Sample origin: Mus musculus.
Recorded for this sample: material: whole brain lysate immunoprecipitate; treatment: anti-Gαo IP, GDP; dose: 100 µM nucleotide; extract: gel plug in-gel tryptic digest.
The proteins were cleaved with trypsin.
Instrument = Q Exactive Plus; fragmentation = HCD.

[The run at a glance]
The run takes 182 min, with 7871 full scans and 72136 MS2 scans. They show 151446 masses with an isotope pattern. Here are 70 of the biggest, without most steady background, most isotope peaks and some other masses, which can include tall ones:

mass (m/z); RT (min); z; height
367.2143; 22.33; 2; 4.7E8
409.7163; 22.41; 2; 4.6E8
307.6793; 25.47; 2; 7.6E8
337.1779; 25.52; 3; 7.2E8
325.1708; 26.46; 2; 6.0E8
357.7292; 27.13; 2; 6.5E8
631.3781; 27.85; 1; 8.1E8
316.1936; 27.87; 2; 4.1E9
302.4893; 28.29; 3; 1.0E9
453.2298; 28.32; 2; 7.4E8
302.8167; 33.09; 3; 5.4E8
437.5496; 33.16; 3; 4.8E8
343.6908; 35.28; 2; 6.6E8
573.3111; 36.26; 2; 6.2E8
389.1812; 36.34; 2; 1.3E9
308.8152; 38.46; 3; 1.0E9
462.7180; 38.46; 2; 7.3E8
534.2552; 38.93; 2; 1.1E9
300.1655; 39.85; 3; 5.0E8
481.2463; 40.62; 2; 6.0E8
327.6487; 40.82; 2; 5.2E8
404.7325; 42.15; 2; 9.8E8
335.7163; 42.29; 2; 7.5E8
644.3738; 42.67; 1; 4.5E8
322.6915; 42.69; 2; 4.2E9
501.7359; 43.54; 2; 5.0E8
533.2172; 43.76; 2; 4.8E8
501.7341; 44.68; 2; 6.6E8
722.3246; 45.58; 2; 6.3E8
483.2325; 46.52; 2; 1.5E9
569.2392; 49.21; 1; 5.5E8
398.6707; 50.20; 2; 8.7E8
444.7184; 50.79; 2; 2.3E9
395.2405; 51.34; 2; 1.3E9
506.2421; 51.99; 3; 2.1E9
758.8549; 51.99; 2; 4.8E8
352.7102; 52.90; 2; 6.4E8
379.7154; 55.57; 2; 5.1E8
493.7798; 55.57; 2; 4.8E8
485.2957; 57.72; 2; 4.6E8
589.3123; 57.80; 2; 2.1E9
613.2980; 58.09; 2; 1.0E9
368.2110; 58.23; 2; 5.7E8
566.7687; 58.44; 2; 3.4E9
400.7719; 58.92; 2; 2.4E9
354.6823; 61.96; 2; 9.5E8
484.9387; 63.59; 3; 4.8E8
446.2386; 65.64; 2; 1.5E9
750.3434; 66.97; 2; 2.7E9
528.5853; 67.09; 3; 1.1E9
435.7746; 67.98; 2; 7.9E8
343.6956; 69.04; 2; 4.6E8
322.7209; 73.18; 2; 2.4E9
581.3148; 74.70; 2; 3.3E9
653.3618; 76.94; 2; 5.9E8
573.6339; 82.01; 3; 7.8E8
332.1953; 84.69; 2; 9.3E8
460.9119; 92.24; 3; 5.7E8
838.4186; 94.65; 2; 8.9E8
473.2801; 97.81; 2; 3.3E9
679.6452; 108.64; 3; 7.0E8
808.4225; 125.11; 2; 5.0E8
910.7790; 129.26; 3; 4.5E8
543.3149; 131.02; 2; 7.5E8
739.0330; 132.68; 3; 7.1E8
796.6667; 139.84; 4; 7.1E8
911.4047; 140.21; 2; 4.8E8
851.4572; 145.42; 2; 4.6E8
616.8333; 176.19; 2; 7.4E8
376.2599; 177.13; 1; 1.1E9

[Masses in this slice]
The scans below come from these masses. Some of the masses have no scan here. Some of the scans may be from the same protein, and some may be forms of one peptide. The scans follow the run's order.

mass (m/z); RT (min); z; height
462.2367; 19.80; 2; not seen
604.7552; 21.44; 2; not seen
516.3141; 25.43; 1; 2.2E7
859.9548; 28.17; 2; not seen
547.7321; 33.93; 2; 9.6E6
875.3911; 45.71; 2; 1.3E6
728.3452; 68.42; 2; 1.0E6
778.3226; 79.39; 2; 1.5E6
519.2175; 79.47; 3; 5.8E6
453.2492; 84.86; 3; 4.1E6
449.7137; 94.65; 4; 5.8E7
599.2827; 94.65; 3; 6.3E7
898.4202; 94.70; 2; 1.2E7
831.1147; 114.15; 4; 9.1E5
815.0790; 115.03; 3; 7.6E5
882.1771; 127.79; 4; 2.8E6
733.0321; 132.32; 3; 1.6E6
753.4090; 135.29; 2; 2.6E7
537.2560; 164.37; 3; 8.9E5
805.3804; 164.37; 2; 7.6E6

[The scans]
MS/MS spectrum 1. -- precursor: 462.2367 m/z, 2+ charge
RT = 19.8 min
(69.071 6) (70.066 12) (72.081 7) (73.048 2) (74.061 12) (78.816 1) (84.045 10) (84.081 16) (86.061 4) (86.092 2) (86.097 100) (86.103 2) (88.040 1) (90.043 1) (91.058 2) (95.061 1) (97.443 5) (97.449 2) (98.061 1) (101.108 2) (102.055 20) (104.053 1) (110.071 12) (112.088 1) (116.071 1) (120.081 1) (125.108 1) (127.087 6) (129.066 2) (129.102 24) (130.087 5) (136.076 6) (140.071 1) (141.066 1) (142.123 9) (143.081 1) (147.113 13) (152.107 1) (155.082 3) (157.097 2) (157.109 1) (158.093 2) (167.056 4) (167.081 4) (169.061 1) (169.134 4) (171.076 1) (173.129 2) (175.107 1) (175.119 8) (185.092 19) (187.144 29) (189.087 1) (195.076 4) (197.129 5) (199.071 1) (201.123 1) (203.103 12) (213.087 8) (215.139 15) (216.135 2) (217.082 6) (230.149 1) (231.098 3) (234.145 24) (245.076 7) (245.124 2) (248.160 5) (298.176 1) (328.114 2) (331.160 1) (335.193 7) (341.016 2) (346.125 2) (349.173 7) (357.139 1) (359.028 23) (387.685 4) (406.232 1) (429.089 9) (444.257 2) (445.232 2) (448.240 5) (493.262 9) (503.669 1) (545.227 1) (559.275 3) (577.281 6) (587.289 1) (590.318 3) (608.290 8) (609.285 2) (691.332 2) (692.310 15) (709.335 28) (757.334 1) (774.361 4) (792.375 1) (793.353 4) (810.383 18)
Proposed peptide: ITTDSASTK
Estimated probability: 99%
Other contenders: none
Peak labels:
* 86.097 = L/I immonium
* 187.144 = a2
* 709.335 = y7
* 129.102 = y1-H2O
* 185.092 = int. TT-H2O
* 810.383 = y8
* 84.081 = K-NH3 immonium
* 692.310 = y7-NH3
* 215.139 = b2
* 147.113 = y1
* 74.061 = T immonium
* 203.103 = int. TT
* 493.262 = y5
* 608.290 = y6
* 335.193 = y3
* 217.082 = int. TD
* 130.087 = y1-NH3
* 248.160 = y2
* 197.129 = b2-H2O
* 793.353 = y8-NH3
* 101.108 = K immonium
* 691.332 = y7-H2O
* 406.232 = y4
* 792.375 = y8-H2O
* 298.176 = b3-H2O
* 199.071 = int. TD-H2O
* 230.149 = y2-H2O
* 171.076 = int. ST-H2O
* 88.040 = D immonium
* 175.107 = int. TT-CO
* 189.087 = int. ST

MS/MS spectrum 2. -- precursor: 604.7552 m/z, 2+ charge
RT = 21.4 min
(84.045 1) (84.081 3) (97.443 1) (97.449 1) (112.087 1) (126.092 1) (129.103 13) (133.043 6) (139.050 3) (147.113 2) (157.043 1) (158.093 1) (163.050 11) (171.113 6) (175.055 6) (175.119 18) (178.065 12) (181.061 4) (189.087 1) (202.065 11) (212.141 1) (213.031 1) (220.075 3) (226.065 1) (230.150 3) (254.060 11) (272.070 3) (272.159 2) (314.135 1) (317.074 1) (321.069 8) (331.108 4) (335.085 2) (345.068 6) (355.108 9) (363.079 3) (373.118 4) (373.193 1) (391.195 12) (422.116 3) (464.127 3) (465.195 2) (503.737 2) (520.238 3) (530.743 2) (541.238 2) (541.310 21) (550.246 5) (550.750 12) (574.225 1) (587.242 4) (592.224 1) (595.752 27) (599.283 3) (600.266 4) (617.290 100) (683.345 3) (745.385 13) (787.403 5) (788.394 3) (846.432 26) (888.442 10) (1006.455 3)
Proposed peptide: [Acetyl]-C[Carbamidomethyl]C[Carbamidomethyl]TKPESER
Estimated probability: 90%
Other contenders: none
Peak labels:
* 617.290 = y5
* 595.752 = precursor-H2O^2+
* 846.432 = y7
* 175.119 = y1
* 745.385 = y6
* 391.195 = y3
* 345.068 = b2-H2O
* 175.055 = a1
* 133.043 = C(cam) immonium
* 600.266 = y5-NH3
* 363.079 = b2
* 84.081 = K-NH3 immonium
* 230.150 = int. TK
* 520.238 = y4
* 464.127 = b3
* 1006.455 = y8
* 599.283 = y5-H2O
* 335.085 = a2
* 503.737 = y8^2+
* 158.093 = y1-NH3
* 84.045 = E-H2O immonium
* 592.224 = b4
* 112.087 = R-NH3 immonium
* 212.141 = int. TK-H2O
* 314.135 = int. PES
* 373.193 = y6^2+

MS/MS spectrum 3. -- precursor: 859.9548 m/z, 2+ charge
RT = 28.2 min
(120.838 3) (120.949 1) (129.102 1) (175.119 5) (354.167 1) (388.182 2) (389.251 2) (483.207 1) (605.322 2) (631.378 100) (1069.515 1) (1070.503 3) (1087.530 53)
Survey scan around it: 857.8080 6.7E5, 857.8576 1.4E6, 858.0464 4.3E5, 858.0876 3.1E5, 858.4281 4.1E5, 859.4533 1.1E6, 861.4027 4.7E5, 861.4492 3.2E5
Proposed peptide: no reliable match

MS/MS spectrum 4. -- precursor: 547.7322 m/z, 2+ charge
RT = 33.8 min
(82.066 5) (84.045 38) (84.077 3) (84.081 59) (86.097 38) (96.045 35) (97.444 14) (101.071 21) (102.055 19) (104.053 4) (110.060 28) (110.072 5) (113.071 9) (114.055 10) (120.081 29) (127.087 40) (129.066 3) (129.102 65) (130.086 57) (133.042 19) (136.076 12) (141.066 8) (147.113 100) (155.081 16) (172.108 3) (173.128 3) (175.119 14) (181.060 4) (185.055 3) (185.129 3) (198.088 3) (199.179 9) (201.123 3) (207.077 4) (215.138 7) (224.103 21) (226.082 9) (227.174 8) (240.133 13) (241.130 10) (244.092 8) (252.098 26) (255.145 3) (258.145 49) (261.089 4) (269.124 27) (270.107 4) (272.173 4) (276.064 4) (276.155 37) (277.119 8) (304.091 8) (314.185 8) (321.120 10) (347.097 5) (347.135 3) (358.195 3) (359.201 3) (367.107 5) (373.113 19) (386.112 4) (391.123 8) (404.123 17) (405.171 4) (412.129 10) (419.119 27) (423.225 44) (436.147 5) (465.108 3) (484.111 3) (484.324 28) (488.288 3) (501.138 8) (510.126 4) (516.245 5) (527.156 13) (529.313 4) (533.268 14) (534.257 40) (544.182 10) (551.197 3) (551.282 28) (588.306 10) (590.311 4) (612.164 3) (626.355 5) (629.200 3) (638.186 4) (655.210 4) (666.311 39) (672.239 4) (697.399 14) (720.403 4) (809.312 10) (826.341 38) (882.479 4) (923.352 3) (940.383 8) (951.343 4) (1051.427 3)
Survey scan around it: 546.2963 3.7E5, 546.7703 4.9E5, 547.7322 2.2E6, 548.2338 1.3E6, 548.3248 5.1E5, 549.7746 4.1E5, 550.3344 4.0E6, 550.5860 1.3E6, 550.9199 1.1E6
Proposed peptide: [Delta:H(2)C(2)]-QNC[Carbamidomethyl]DQFEK
Estimated probability: 90%
Other contenders: none
Peak labels:
* 147.113 = y1
* 129.102 = y1-H2O
* 84.081 = K-NH3 immonium
* 130.086 = y1-NH3
* 258.145 = y2-H2O
* 423.225 = y3
* 127.087 = a1
* 534.257 = y4-NH3
* 666.311 = y5
* 84.045 = E-H2O immonium
* 826.341 = y6
* 276.155 = y2
* 120.081 = F immonium
* 551.282 = y4
* 269.124 = b2
* 252.098 = b2-NH3
* 101.071 = Q immonium
* 102.055 = E immonium
* 133.042 = C(cam) immonium
* 404.123 = int. C[Carbamidomethyl]DQ
* 155.081 = b1
* 533.268 = y4-H2O
* 527.156 = b4-NH3
* 809.312 = y6-NH3
* 241.130 = a2
* 412.129 = b3-NH3
* 544.182 = b4
* 277.119 = int. FE
* 940.383 = y7
* 244.092 = int. DQ
* 276.064 = int. C[Carbamidomethyl]D
* 655.210 = b5-NH3
* 672.239 = b5
* 923.352 = y7-NH3

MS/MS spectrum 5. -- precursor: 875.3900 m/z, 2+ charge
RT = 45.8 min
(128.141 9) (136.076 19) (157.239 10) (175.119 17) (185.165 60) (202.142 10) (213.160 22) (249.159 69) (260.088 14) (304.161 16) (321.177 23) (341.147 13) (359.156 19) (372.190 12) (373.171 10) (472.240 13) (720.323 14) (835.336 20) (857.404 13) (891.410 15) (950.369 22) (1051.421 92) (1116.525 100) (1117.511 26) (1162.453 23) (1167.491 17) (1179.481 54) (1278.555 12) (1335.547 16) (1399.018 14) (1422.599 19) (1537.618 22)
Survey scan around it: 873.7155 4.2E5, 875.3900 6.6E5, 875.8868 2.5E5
Proposed peptide: IVDSGVQTDDEETADR
Estimated probability: 99%
Other contenders: none
Peak labels:
* 1051.421 = y9
* 185.165 = a2
* 1179.481 = y10
* 1162.453 = y10-NH3
* 950.369 = y8
* 1537.618 = y14
* 213.160 = b2
* 835.336 = y7
* 359.156 = int. VDSG
* 1422.599 = y13
* 175.119 = y1
* 1335.547 = y12
* 260.088 = int. DSG
* 720.323 = y6
* 472.240 = b5
* 372.190 = int. SGVQ
* 1278.555 = y11

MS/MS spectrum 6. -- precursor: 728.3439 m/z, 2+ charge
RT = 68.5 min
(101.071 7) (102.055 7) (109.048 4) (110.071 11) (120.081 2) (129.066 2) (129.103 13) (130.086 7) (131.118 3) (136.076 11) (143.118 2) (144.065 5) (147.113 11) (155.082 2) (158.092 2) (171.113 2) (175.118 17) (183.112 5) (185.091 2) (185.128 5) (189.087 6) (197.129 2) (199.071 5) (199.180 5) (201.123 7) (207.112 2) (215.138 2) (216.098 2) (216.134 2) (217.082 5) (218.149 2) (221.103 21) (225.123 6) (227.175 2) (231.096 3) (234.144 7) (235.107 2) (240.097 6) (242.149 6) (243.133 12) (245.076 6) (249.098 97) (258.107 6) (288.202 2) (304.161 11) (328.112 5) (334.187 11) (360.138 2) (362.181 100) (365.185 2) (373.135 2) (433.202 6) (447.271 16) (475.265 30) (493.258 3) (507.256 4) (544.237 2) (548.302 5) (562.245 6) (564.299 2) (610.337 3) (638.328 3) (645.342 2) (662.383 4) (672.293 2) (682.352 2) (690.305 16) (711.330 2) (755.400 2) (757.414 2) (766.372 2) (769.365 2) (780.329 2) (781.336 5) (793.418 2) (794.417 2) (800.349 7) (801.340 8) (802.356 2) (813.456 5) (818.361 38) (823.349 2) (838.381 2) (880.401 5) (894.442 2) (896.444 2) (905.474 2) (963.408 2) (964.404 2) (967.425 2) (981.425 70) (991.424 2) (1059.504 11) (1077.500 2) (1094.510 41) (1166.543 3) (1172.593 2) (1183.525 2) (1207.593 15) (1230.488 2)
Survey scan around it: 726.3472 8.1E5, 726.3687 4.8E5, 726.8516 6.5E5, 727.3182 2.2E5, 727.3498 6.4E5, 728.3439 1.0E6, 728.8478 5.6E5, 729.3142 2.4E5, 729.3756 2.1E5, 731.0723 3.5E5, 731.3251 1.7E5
Proposed peptide: [Gln->pyro-Glu]-QHLLYQQEEER
Estimated probability: 99%
Other contenders: none
Peak labels:
* 362.181 = b3
* 249.098 = b2
* 981.425 = y7
* 1094.510 = y8
* 818.361 = y6
* 475.265 = b4
* 221.103 = a2
* 175.118 = y1
* 447.271 = a4
* 690.305 = y5
* 1207.593 = y9
* 110.071 = H immonium
* 136.076 = Y immonium
* 334.187 = a3
* 304.161 = y2
* 801.340 = y6-NH3
* 102.055 = E immonium
* 800.349 = y6-H2O
* 101.071 = Q immonium
* 562.245 = y4
* 433.202 = y3
* 240.097 = int. QE-H2O
* 258.107 = int. QE
* 199.180 = int. LL-CO
* 610.337 = a5
* 638.328 = b5
* 964.404 = y7-NH3
* 894.442 = b7
* 672.293 = y5-H2O
* 963.408 = y7-H2O
* 227.175 = int. LL
* 158.092 = y1-NH3
* 544.237 = y4-H2O

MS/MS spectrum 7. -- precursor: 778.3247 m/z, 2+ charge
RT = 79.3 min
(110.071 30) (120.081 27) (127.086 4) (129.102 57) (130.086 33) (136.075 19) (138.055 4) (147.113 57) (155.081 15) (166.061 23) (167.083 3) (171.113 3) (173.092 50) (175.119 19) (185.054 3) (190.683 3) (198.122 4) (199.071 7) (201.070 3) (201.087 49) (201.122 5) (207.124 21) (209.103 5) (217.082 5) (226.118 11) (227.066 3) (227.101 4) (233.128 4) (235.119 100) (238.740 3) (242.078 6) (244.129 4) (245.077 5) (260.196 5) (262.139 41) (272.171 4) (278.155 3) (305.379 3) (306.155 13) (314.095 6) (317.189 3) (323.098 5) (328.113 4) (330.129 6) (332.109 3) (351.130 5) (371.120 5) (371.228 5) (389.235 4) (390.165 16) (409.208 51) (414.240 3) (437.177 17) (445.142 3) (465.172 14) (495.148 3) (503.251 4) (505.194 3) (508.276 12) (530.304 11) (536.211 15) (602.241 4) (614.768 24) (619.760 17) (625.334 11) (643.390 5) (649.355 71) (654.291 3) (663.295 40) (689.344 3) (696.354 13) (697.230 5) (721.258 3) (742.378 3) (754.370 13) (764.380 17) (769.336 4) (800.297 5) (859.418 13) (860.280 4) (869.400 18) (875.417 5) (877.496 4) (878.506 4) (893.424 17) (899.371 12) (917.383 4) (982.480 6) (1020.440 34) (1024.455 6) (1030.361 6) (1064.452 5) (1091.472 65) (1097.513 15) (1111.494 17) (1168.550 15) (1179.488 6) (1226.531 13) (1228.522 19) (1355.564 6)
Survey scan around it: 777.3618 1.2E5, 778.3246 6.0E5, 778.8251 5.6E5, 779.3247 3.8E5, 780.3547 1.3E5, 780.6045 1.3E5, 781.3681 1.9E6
Proposed peptide: AEEDSMEDPYELK
Estimated probability: 99%
Other contenders: none
Peak labels:
* 649.355 = y5
* 129.102 = y1-H2O
* 147.113 = y1
* 173.092 = a2
* 201.087 = b2
* 130.086 = y1-NH3
* 136.075 = Y immonium
* 893.424 = y7
* 1111.494 = y9
* 764.380 = y6
* 390.165 = int. PYE
* 1226.531 = y10
* 314.095 = int. EDS-H2O
* 330.129 = b3
* 1355.564 = y11
* 1024.455 = y8
* 260.196 = y2
* 371.228 = y3-H2O
* 875.417 = y7-H2O
* 503.251 = int. PYEL
* 389.235 = y3
* 505.194 = int. EDPY
* 332.109 = int. EDS

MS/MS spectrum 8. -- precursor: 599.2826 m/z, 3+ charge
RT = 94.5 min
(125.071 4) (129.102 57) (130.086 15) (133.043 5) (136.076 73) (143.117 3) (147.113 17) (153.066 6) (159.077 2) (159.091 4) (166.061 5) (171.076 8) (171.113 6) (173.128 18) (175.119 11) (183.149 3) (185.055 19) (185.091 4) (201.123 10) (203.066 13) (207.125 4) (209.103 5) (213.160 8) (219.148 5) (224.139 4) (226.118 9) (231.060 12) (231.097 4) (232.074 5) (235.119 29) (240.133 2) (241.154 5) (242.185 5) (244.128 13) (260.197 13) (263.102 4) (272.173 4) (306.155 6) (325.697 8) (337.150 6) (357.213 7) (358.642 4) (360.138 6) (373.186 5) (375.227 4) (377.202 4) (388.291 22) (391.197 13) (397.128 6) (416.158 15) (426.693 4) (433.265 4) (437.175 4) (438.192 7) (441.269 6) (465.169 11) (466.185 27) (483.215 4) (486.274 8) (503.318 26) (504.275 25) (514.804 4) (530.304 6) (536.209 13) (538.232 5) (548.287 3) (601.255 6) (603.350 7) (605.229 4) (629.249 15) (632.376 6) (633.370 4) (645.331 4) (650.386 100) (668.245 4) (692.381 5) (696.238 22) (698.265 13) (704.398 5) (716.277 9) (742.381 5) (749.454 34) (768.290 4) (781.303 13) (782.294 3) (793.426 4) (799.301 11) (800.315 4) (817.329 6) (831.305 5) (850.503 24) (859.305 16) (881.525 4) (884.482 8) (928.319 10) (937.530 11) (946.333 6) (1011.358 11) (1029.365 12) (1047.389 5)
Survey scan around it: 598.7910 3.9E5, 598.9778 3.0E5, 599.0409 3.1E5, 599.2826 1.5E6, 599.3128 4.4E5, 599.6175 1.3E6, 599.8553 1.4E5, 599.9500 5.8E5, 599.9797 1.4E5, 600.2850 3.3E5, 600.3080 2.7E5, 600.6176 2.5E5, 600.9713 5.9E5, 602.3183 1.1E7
Proposed peptide: DDPHAC[Carbamidomethyl]YSTVFDKLK
Estimated probability: 99%
Other contenders: none
Peak labels:
* 650.386 = y5
* 136.076 = Y immonium
* 129.102 = y1-H2O
* 749.454 = y6
* 235.119 = int. PH
* 466.185 = int. PHAC[Carbamidomethyl]
* 503.318 = y4
* 850.503 = y7
* 696.238 = b6
* 388.291 = y3
* 173.128 = int. TV-CO
* 147.113 = y1
* 859.305 = b7
* 629.249 = int. PHAC[Carbamidomethyl]Y
* 130.086 = y1-NH3
* 260.197 = y2
* 391.197 = int. FDK
* 203.066 = a2
* 536.209 = b5
* 244.128 = int. DK
* 231.060 = b2
* 1029.365 = b9-H2O
* 937.530 = y8
* 465.169 = b4
* 928.319 = b8-H2O
* 201.123 = int. TV
* 716.277 = int. PHAC[Carbamidomethyl]YS
* 325.697 = y5^2+
* 357.213 = int. DKL
* 306.155 = int. PHA
* 946.333 = b8
* 632.376 = y5-H2O
* 232.074 = int. AC[Carbamidomethyl]
* 831.305 = a7
* 242.185 = y2-H2O
* 1047.389 = b9
* 209.103 = int. HA
* 133.043 = C(cam) immonium
* 668.245 = a6
* 263.102 = int. FD
* 375.227 = y6^2+
* 437.175 = a4
* 207.125 = int. PH-CO

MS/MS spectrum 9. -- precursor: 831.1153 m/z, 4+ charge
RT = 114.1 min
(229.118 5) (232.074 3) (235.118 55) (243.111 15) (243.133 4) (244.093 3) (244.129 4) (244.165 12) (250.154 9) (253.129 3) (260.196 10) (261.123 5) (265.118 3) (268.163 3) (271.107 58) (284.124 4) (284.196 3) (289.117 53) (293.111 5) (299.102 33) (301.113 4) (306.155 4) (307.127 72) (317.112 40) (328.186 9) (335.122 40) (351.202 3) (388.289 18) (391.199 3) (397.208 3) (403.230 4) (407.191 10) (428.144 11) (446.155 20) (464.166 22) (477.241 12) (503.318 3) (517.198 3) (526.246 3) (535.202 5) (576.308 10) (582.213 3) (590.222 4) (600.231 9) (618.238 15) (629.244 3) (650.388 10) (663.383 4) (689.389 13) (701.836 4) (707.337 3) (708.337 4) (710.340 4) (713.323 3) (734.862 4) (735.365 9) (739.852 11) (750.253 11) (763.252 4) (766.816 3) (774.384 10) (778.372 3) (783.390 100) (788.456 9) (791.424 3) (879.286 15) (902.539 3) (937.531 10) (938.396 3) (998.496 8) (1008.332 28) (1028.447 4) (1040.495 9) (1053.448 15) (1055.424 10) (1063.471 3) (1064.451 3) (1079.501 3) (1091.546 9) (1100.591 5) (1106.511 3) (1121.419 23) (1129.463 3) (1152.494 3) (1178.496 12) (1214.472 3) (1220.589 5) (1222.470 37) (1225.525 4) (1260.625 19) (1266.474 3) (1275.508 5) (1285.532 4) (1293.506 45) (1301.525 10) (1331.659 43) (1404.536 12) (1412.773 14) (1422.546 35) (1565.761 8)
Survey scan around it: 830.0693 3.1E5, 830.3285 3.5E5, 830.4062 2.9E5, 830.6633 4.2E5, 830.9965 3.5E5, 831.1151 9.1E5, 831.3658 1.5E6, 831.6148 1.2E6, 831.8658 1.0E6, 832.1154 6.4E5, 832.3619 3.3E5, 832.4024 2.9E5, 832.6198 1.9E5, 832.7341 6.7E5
Proposed peptide: [Acetyl]-EYEATLEEC[Carbamidomethyl]C[Carbamidomethyl]AKDDPHAC[Carbamidomethyl]YSTVFDKLK
Estimated probability: 45%
Other contenders: none
Peak labels:
* 783.390 = y13^2+
* 307.127 = a2
* 1331.659 = y11
* 317.112 = b2-H2O
* 335.122 = b2
* 464.166 = b3
* 446.155 = b3-H2O
* 1260.625 = y10
* 388.289 = y3
* 618.238 = b5-H2O
* 650.388 = y5
* 774.384 = y13-H2O^2+
* 937.531 = y8
* 260.196 = y2
* 1565.761 = y13
* 1100.591 = y9
* 535.202 = b4
* 734.862 = y12^2+
* 306.155 = int. PHA
* 391.199 = int. FDK
* 503.318 = y4
* 629.244 = int. PHAC[Carbamidomethyl]Y

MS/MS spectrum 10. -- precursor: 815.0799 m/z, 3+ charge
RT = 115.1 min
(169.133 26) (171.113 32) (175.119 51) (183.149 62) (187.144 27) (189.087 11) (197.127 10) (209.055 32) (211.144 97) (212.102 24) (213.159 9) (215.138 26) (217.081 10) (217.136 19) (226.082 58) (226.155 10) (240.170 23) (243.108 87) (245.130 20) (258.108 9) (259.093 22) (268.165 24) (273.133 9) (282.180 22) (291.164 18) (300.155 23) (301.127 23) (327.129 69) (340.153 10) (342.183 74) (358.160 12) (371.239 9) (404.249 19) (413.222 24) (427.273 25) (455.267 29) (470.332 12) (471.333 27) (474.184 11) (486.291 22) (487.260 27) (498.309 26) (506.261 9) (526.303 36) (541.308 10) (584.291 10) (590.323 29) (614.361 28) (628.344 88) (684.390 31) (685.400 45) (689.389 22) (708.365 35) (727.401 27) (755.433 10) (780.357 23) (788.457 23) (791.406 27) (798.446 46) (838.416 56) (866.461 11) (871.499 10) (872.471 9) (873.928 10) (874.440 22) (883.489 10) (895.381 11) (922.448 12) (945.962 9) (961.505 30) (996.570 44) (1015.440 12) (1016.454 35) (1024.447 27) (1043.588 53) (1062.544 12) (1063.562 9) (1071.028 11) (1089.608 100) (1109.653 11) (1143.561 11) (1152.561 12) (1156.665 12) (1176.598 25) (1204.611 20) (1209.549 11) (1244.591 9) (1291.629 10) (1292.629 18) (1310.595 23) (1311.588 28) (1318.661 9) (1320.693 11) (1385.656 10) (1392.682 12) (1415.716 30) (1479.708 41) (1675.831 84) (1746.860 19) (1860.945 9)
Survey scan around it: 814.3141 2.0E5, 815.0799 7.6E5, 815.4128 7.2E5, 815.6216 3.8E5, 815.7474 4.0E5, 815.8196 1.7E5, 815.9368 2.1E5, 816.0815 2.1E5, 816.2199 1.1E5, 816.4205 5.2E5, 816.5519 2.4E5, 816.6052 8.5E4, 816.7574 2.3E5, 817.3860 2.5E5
Proposed peptide: NQPLMIAPVSTDNTYAVSHLGSK
Estimated probability: 99%
Other contenders: none
Peak labels:
* 628.344 = y6
* 243.108 = b2
* 1675.831 = y16
* 342.183 = int. PLM
* 226.082 = b2-NH3
* 838.416 = y16^2+
* 798.446 = y8
* 1479.708 = y14
* 526.303 = int. PLMIA
* 961.505 = y9
* 455.267 = int. PLMI
* 727.401 = y7
* 1176.598 = y11
* 413.222 = int. MIAP
* 268.165 = int. APV
* 282.180 = int. IAP
* 1746.860 = y17
* 404.249 = y4
* 291.164 = y3
* 1062.544 = y10
* 1392.682 = y13
* 584.291 = b5
* 1291.629 = y12
* 873.928 = y17^2+
* 541.308 = y5
Another precursor seems to contribute: SEQEITALEQNVIR/2 at m/z 815.43, with y1 175.119, b2 217.081, b4 474.184, y7 871.499, y9 1043.588, y10 1156.665

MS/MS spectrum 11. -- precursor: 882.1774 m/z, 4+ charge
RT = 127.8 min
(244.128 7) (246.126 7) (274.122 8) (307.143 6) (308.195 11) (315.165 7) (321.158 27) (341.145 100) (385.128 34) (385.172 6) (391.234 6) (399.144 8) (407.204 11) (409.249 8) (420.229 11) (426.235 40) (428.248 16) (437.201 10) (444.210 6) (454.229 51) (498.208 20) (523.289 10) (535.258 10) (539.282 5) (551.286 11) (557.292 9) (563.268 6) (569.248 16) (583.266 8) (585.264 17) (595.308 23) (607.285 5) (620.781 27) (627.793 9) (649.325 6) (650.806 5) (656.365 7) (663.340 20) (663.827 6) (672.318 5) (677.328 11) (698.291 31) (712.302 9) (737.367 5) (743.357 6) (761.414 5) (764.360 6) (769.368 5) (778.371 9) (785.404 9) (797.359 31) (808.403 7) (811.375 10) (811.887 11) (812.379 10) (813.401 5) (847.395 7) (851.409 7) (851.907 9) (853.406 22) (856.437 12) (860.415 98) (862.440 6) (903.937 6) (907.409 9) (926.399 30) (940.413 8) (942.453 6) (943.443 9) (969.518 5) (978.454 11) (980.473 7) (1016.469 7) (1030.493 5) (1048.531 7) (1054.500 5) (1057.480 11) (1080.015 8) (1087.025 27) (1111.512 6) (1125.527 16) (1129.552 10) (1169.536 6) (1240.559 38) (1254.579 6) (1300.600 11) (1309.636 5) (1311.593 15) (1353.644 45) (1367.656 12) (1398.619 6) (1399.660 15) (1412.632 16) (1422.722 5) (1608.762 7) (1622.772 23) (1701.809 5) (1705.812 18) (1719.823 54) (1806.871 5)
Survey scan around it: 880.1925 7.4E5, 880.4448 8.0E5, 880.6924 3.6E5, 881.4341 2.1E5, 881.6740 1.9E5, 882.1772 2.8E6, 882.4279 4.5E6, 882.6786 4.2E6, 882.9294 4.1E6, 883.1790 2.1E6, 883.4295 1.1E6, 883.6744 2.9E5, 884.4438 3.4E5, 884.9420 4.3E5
Proposed peptide: SHC[Carbamidomethyl]IAEVEKDAIPENLPPLTADFAEDKDVC[Propionamide]K
Estimated probability: 75%
Other contenders: none
Peak labels:
* 341.145 = int. PEN
* 860.415 = y15^2+
* 1719.823 = y15
* 454.229 = int. IPEN
* 1353.644 = b12
* 1240.559 = b11
* 385.128 = b3
* 698.291 = b6
* 797.359 = b7
* 926.399 = b8
* 620.781 = b11^2+
* 321.158 = y2
* 1087.025 = y19^2+
* 595.308 = int. PPLTAD
* 1622.772 = y14
* 663.340 = y5
* 498.208 = b4
* 585.264 = b10^2+
* 428.248 = int. KDAI
* 569.248 = b5
* 1125.527 = y9
* 1412.632 = y12
* 1311.593 = y11
* 677.328 = b12^2+
* 978.454 = y8
* 308.195 = int. LPP
* 420.229 = y3
* 811.887 = y14^2+
* 535.258 = y4
* 778.371 = y6
* 851.907 = y15-NH3^2+
* 907.409 = y7
* 274.122 = int. C[Carbamidomethyl]I
* 1048.531 = b19-H2O^2+
* 315.165 = int. KDA
* 244.128 = int. KD
* 847.395 = b15^2+
* 246.126 = int. C[Carbamidomethyl]I-CO
* 851.409 = y15-H2O^2+
* 903.937 = b16^2+
* 1169.536 = b10
* 444.210 = int. EKDA
* 563.268 = y9^2+
* 1806.871 = b16
* 1054.500 = b9
* 769.368 = a7
* 1701.809 = y15-H2O

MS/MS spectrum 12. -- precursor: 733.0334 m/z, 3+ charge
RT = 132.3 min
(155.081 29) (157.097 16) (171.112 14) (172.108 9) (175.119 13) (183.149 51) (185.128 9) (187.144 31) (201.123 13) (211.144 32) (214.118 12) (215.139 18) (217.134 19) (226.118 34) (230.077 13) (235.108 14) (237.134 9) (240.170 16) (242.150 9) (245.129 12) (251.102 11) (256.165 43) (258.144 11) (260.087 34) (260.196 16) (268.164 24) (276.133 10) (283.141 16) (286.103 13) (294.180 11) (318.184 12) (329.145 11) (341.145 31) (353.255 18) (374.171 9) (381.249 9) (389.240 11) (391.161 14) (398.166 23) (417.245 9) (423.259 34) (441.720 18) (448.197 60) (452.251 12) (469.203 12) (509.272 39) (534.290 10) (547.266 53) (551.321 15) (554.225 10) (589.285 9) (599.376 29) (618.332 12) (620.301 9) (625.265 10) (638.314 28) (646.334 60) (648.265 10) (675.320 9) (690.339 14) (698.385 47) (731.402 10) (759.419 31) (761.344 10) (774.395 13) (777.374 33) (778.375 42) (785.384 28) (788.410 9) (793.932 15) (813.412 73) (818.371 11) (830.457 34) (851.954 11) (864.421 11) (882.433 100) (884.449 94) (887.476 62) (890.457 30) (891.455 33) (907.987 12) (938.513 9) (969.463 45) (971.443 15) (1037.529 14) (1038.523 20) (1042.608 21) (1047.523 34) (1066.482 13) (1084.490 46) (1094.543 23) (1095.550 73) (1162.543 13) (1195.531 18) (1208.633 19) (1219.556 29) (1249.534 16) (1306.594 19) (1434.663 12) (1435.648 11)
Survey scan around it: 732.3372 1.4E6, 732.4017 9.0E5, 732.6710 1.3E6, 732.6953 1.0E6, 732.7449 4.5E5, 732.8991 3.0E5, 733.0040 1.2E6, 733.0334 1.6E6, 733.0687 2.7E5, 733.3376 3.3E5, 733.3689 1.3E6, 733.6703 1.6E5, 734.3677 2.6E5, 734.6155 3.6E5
Proposed peptide: no confident match

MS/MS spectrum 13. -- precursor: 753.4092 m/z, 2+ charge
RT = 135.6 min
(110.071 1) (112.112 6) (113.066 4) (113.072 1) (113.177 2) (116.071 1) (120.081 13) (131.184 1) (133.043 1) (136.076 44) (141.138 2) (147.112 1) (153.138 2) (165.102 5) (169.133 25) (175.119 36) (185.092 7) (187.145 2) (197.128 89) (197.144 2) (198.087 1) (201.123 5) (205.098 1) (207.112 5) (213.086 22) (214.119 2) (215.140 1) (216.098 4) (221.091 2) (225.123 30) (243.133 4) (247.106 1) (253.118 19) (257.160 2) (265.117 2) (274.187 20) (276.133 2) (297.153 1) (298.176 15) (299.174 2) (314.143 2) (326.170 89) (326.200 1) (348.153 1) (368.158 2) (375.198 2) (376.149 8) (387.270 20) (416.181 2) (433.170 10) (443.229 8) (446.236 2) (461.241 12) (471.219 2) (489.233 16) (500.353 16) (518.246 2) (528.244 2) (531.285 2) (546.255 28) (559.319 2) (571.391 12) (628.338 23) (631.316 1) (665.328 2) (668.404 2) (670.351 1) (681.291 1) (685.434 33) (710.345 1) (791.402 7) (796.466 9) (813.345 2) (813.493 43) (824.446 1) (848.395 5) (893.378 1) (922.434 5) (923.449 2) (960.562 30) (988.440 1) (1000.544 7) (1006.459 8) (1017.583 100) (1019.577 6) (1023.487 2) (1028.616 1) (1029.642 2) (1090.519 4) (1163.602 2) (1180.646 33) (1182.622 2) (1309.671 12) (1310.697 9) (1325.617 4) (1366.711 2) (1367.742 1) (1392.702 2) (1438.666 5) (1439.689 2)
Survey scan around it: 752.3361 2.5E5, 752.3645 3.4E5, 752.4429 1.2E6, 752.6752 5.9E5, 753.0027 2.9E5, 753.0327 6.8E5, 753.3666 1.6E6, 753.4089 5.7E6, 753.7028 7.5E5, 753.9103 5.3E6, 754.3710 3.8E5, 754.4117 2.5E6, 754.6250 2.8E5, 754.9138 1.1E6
Proposed peptide: [Delta:H(2)C(2)]-LGEYGFQNALIVR
Estimated probability: 70%
Other contenders: [Delta:H(2)C(2)]-LGEYGFQNAILVR, probability 20%
These differ only by I and L, which have the same mass.
Peak labels for the first candidate:
* 1017.583 = y9
* 197.128 = b2
* 326.170 = b3
* 136.076 = Y immonium
* 813.493 = y7
* 175.119 = y1
* 1180.646 = y10
* 685.434 = y6
* 960.562 = y8
* 546.255 = b5
* 169.133 = a2
* 274.187 = y2
* 387.270 = y3
* 500.353 = y4
* 489.233 = b4
* 298.176 = a3
* 120.081 = F immonium
* 571.391 = y5
* 461.241 = a4
* 796.466 = y7-NH3
* 1006.459 = b9
* 112.112 = a1
* 471.219 = b4-H2O
* 276.133 = int. FQ
* 528.244 = b5-H2O
* 1366.711 = y12
* 314.143 = int. QNA
* 257.160 = y2-NH3
* 221.091 = int. YG
* 368.158 = int. YGF
* 668.404 = y6-NH3
* 205.098 = int. GF

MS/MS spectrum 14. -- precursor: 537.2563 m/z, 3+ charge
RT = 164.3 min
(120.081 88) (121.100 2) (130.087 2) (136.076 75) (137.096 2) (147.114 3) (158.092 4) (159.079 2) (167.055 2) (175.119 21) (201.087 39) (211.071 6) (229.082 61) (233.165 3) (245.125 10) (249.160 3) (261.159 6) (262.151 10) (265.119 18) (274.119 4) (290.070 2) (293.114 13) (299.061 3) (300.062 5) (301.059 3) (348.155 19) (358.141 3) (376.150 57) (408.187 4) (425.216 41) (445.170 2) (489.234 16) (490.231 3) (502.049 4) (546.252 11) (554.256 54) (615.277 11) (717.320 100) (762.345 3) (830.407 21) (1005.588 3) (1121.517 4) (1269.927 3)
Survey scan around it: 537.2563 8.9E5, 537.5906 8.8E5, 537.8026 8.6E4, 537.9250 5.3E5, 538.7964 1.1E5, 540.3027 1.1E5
Proposed peptide: [Acetyl]-DAFLGSFLYEYSR
Estimated probability: 85%
Other contenders: none
Peak labels:
* 717.320 = y5
* 120.081 = F immonium
* 136.076 = Y immonium
* 229.082 = b2
* 376.150 = b3
* 554.256 = y4
* 425.216 = y3
* 201.087 = a2
* 175.119 = y1
* 830.407 = y6
* 348.155 = a3
* 265.119 = int. YE-CO
* 489.234 = b4
* 293.114 = int. YE
* 546.252 = b5
* 615.277 = b6-H2O
* 262.151 = y2
* 245.125 = y2-NH3
* 261.159 = int. FL
* 211.071 = b2-H2O
* 408.187 = y3-NH3
* 1121.517 = y9
* 158.092 = y1-NH3
* 358.141 = b3-H2O
* 233.165 = int. FL-CO
* 762.345 = b7-H2O

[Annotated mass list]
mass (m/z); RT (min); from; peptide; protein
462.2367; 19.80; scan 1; ITTDSASTK; Plekha5
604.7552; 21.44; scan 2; [Acetyl]-C[Carbamidomethyl]C[Carbamidomethyl]TKPESER; ALB of Bos taurus, a contaminant
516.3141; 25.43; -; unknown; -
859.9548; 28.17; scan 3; unknown; -
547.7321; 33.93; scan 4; [Delta:H(2)C(2)]-QNC[Carbamidomethyl]DQFEK; ALB of Bos taurus, a contaminant
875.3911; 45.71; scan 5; IVDSGVQTDDEETADR; Pclo
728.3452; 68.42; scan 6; [Gln->pyro-Glu]-QHLLYQQEEER; Pclo
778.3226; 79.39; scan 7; AEEDSMEDPYELK; Pclo
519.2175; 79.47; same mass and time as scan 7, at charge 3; AEEDSMEDPYELK; Pclo
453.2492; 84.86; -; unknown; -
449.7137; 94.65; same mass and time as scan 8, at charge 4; DDPHAC[Carbamidomethyl]YSTVFDKLK; ALB of Bos taurus, a contaminant
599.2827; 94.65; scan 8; DDPHAC[Carbamidomethyl]YSTVFDKLK; ALB of Bos taurus, a contaminant
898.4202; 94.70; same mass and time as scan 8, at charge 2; DDPHAC[Carbamidomethyl]YSTVFDKLK; ALB of Bos taurus, a contaminant
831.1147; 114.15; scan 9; [Acetyl]-EYEATLEEC[Carbamidomethyl]C[Carbamidomethyl]AKDDPHAC[Carbamidomethyl]YSTVFDKLK (only a guess); ALB of Bos taurus, a contaminant, if the peptide is right
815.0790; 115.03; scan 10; NQPLMIAPVSTDNTYAVSHLGSK; Pclo
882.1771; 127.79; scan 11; SHC[Carbamidomethyl]IAEVEKDAIPENLPPLTADFAEDKDVC[Propionamide]K (uncertain); ALB of Bos taurus, a contaminant, if the peptide is right
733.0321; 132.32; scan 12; unknown; -
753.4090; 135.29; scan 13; [Delta:H(2)C(2)]-LGEYGFQNALIVR (I or L uncertain); ALB of Bos taurus, a contaminant
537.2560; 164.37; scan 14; [Acetyl]-DAFLGSFLYEYSR; ALB of Bos taurus, a contaminant
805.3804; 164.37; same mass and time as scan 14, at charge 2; [Acetyl]-DAFLGSFLYEYSR; ALB of Bos taurus, a contaminant

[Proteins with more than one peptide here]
- Scans 2, 4, 8, 13 and 14: 5 peptides of Albumin (ALB, P02769, Bos taurus), a common contaminant. These scans cover residues 347-359, 387-401, 413-433 and 460-468 of its 607 residues. Scans 9 and 11 may belong here too.
- Scans 5, 6, 7 and 10: 4 peptides of Protein piccolo (Pclo, Q9QYX7). These scans cover residues 3194-3204, 3369-3384, 3911-3933 and 4038-4050 of its 5068 residues.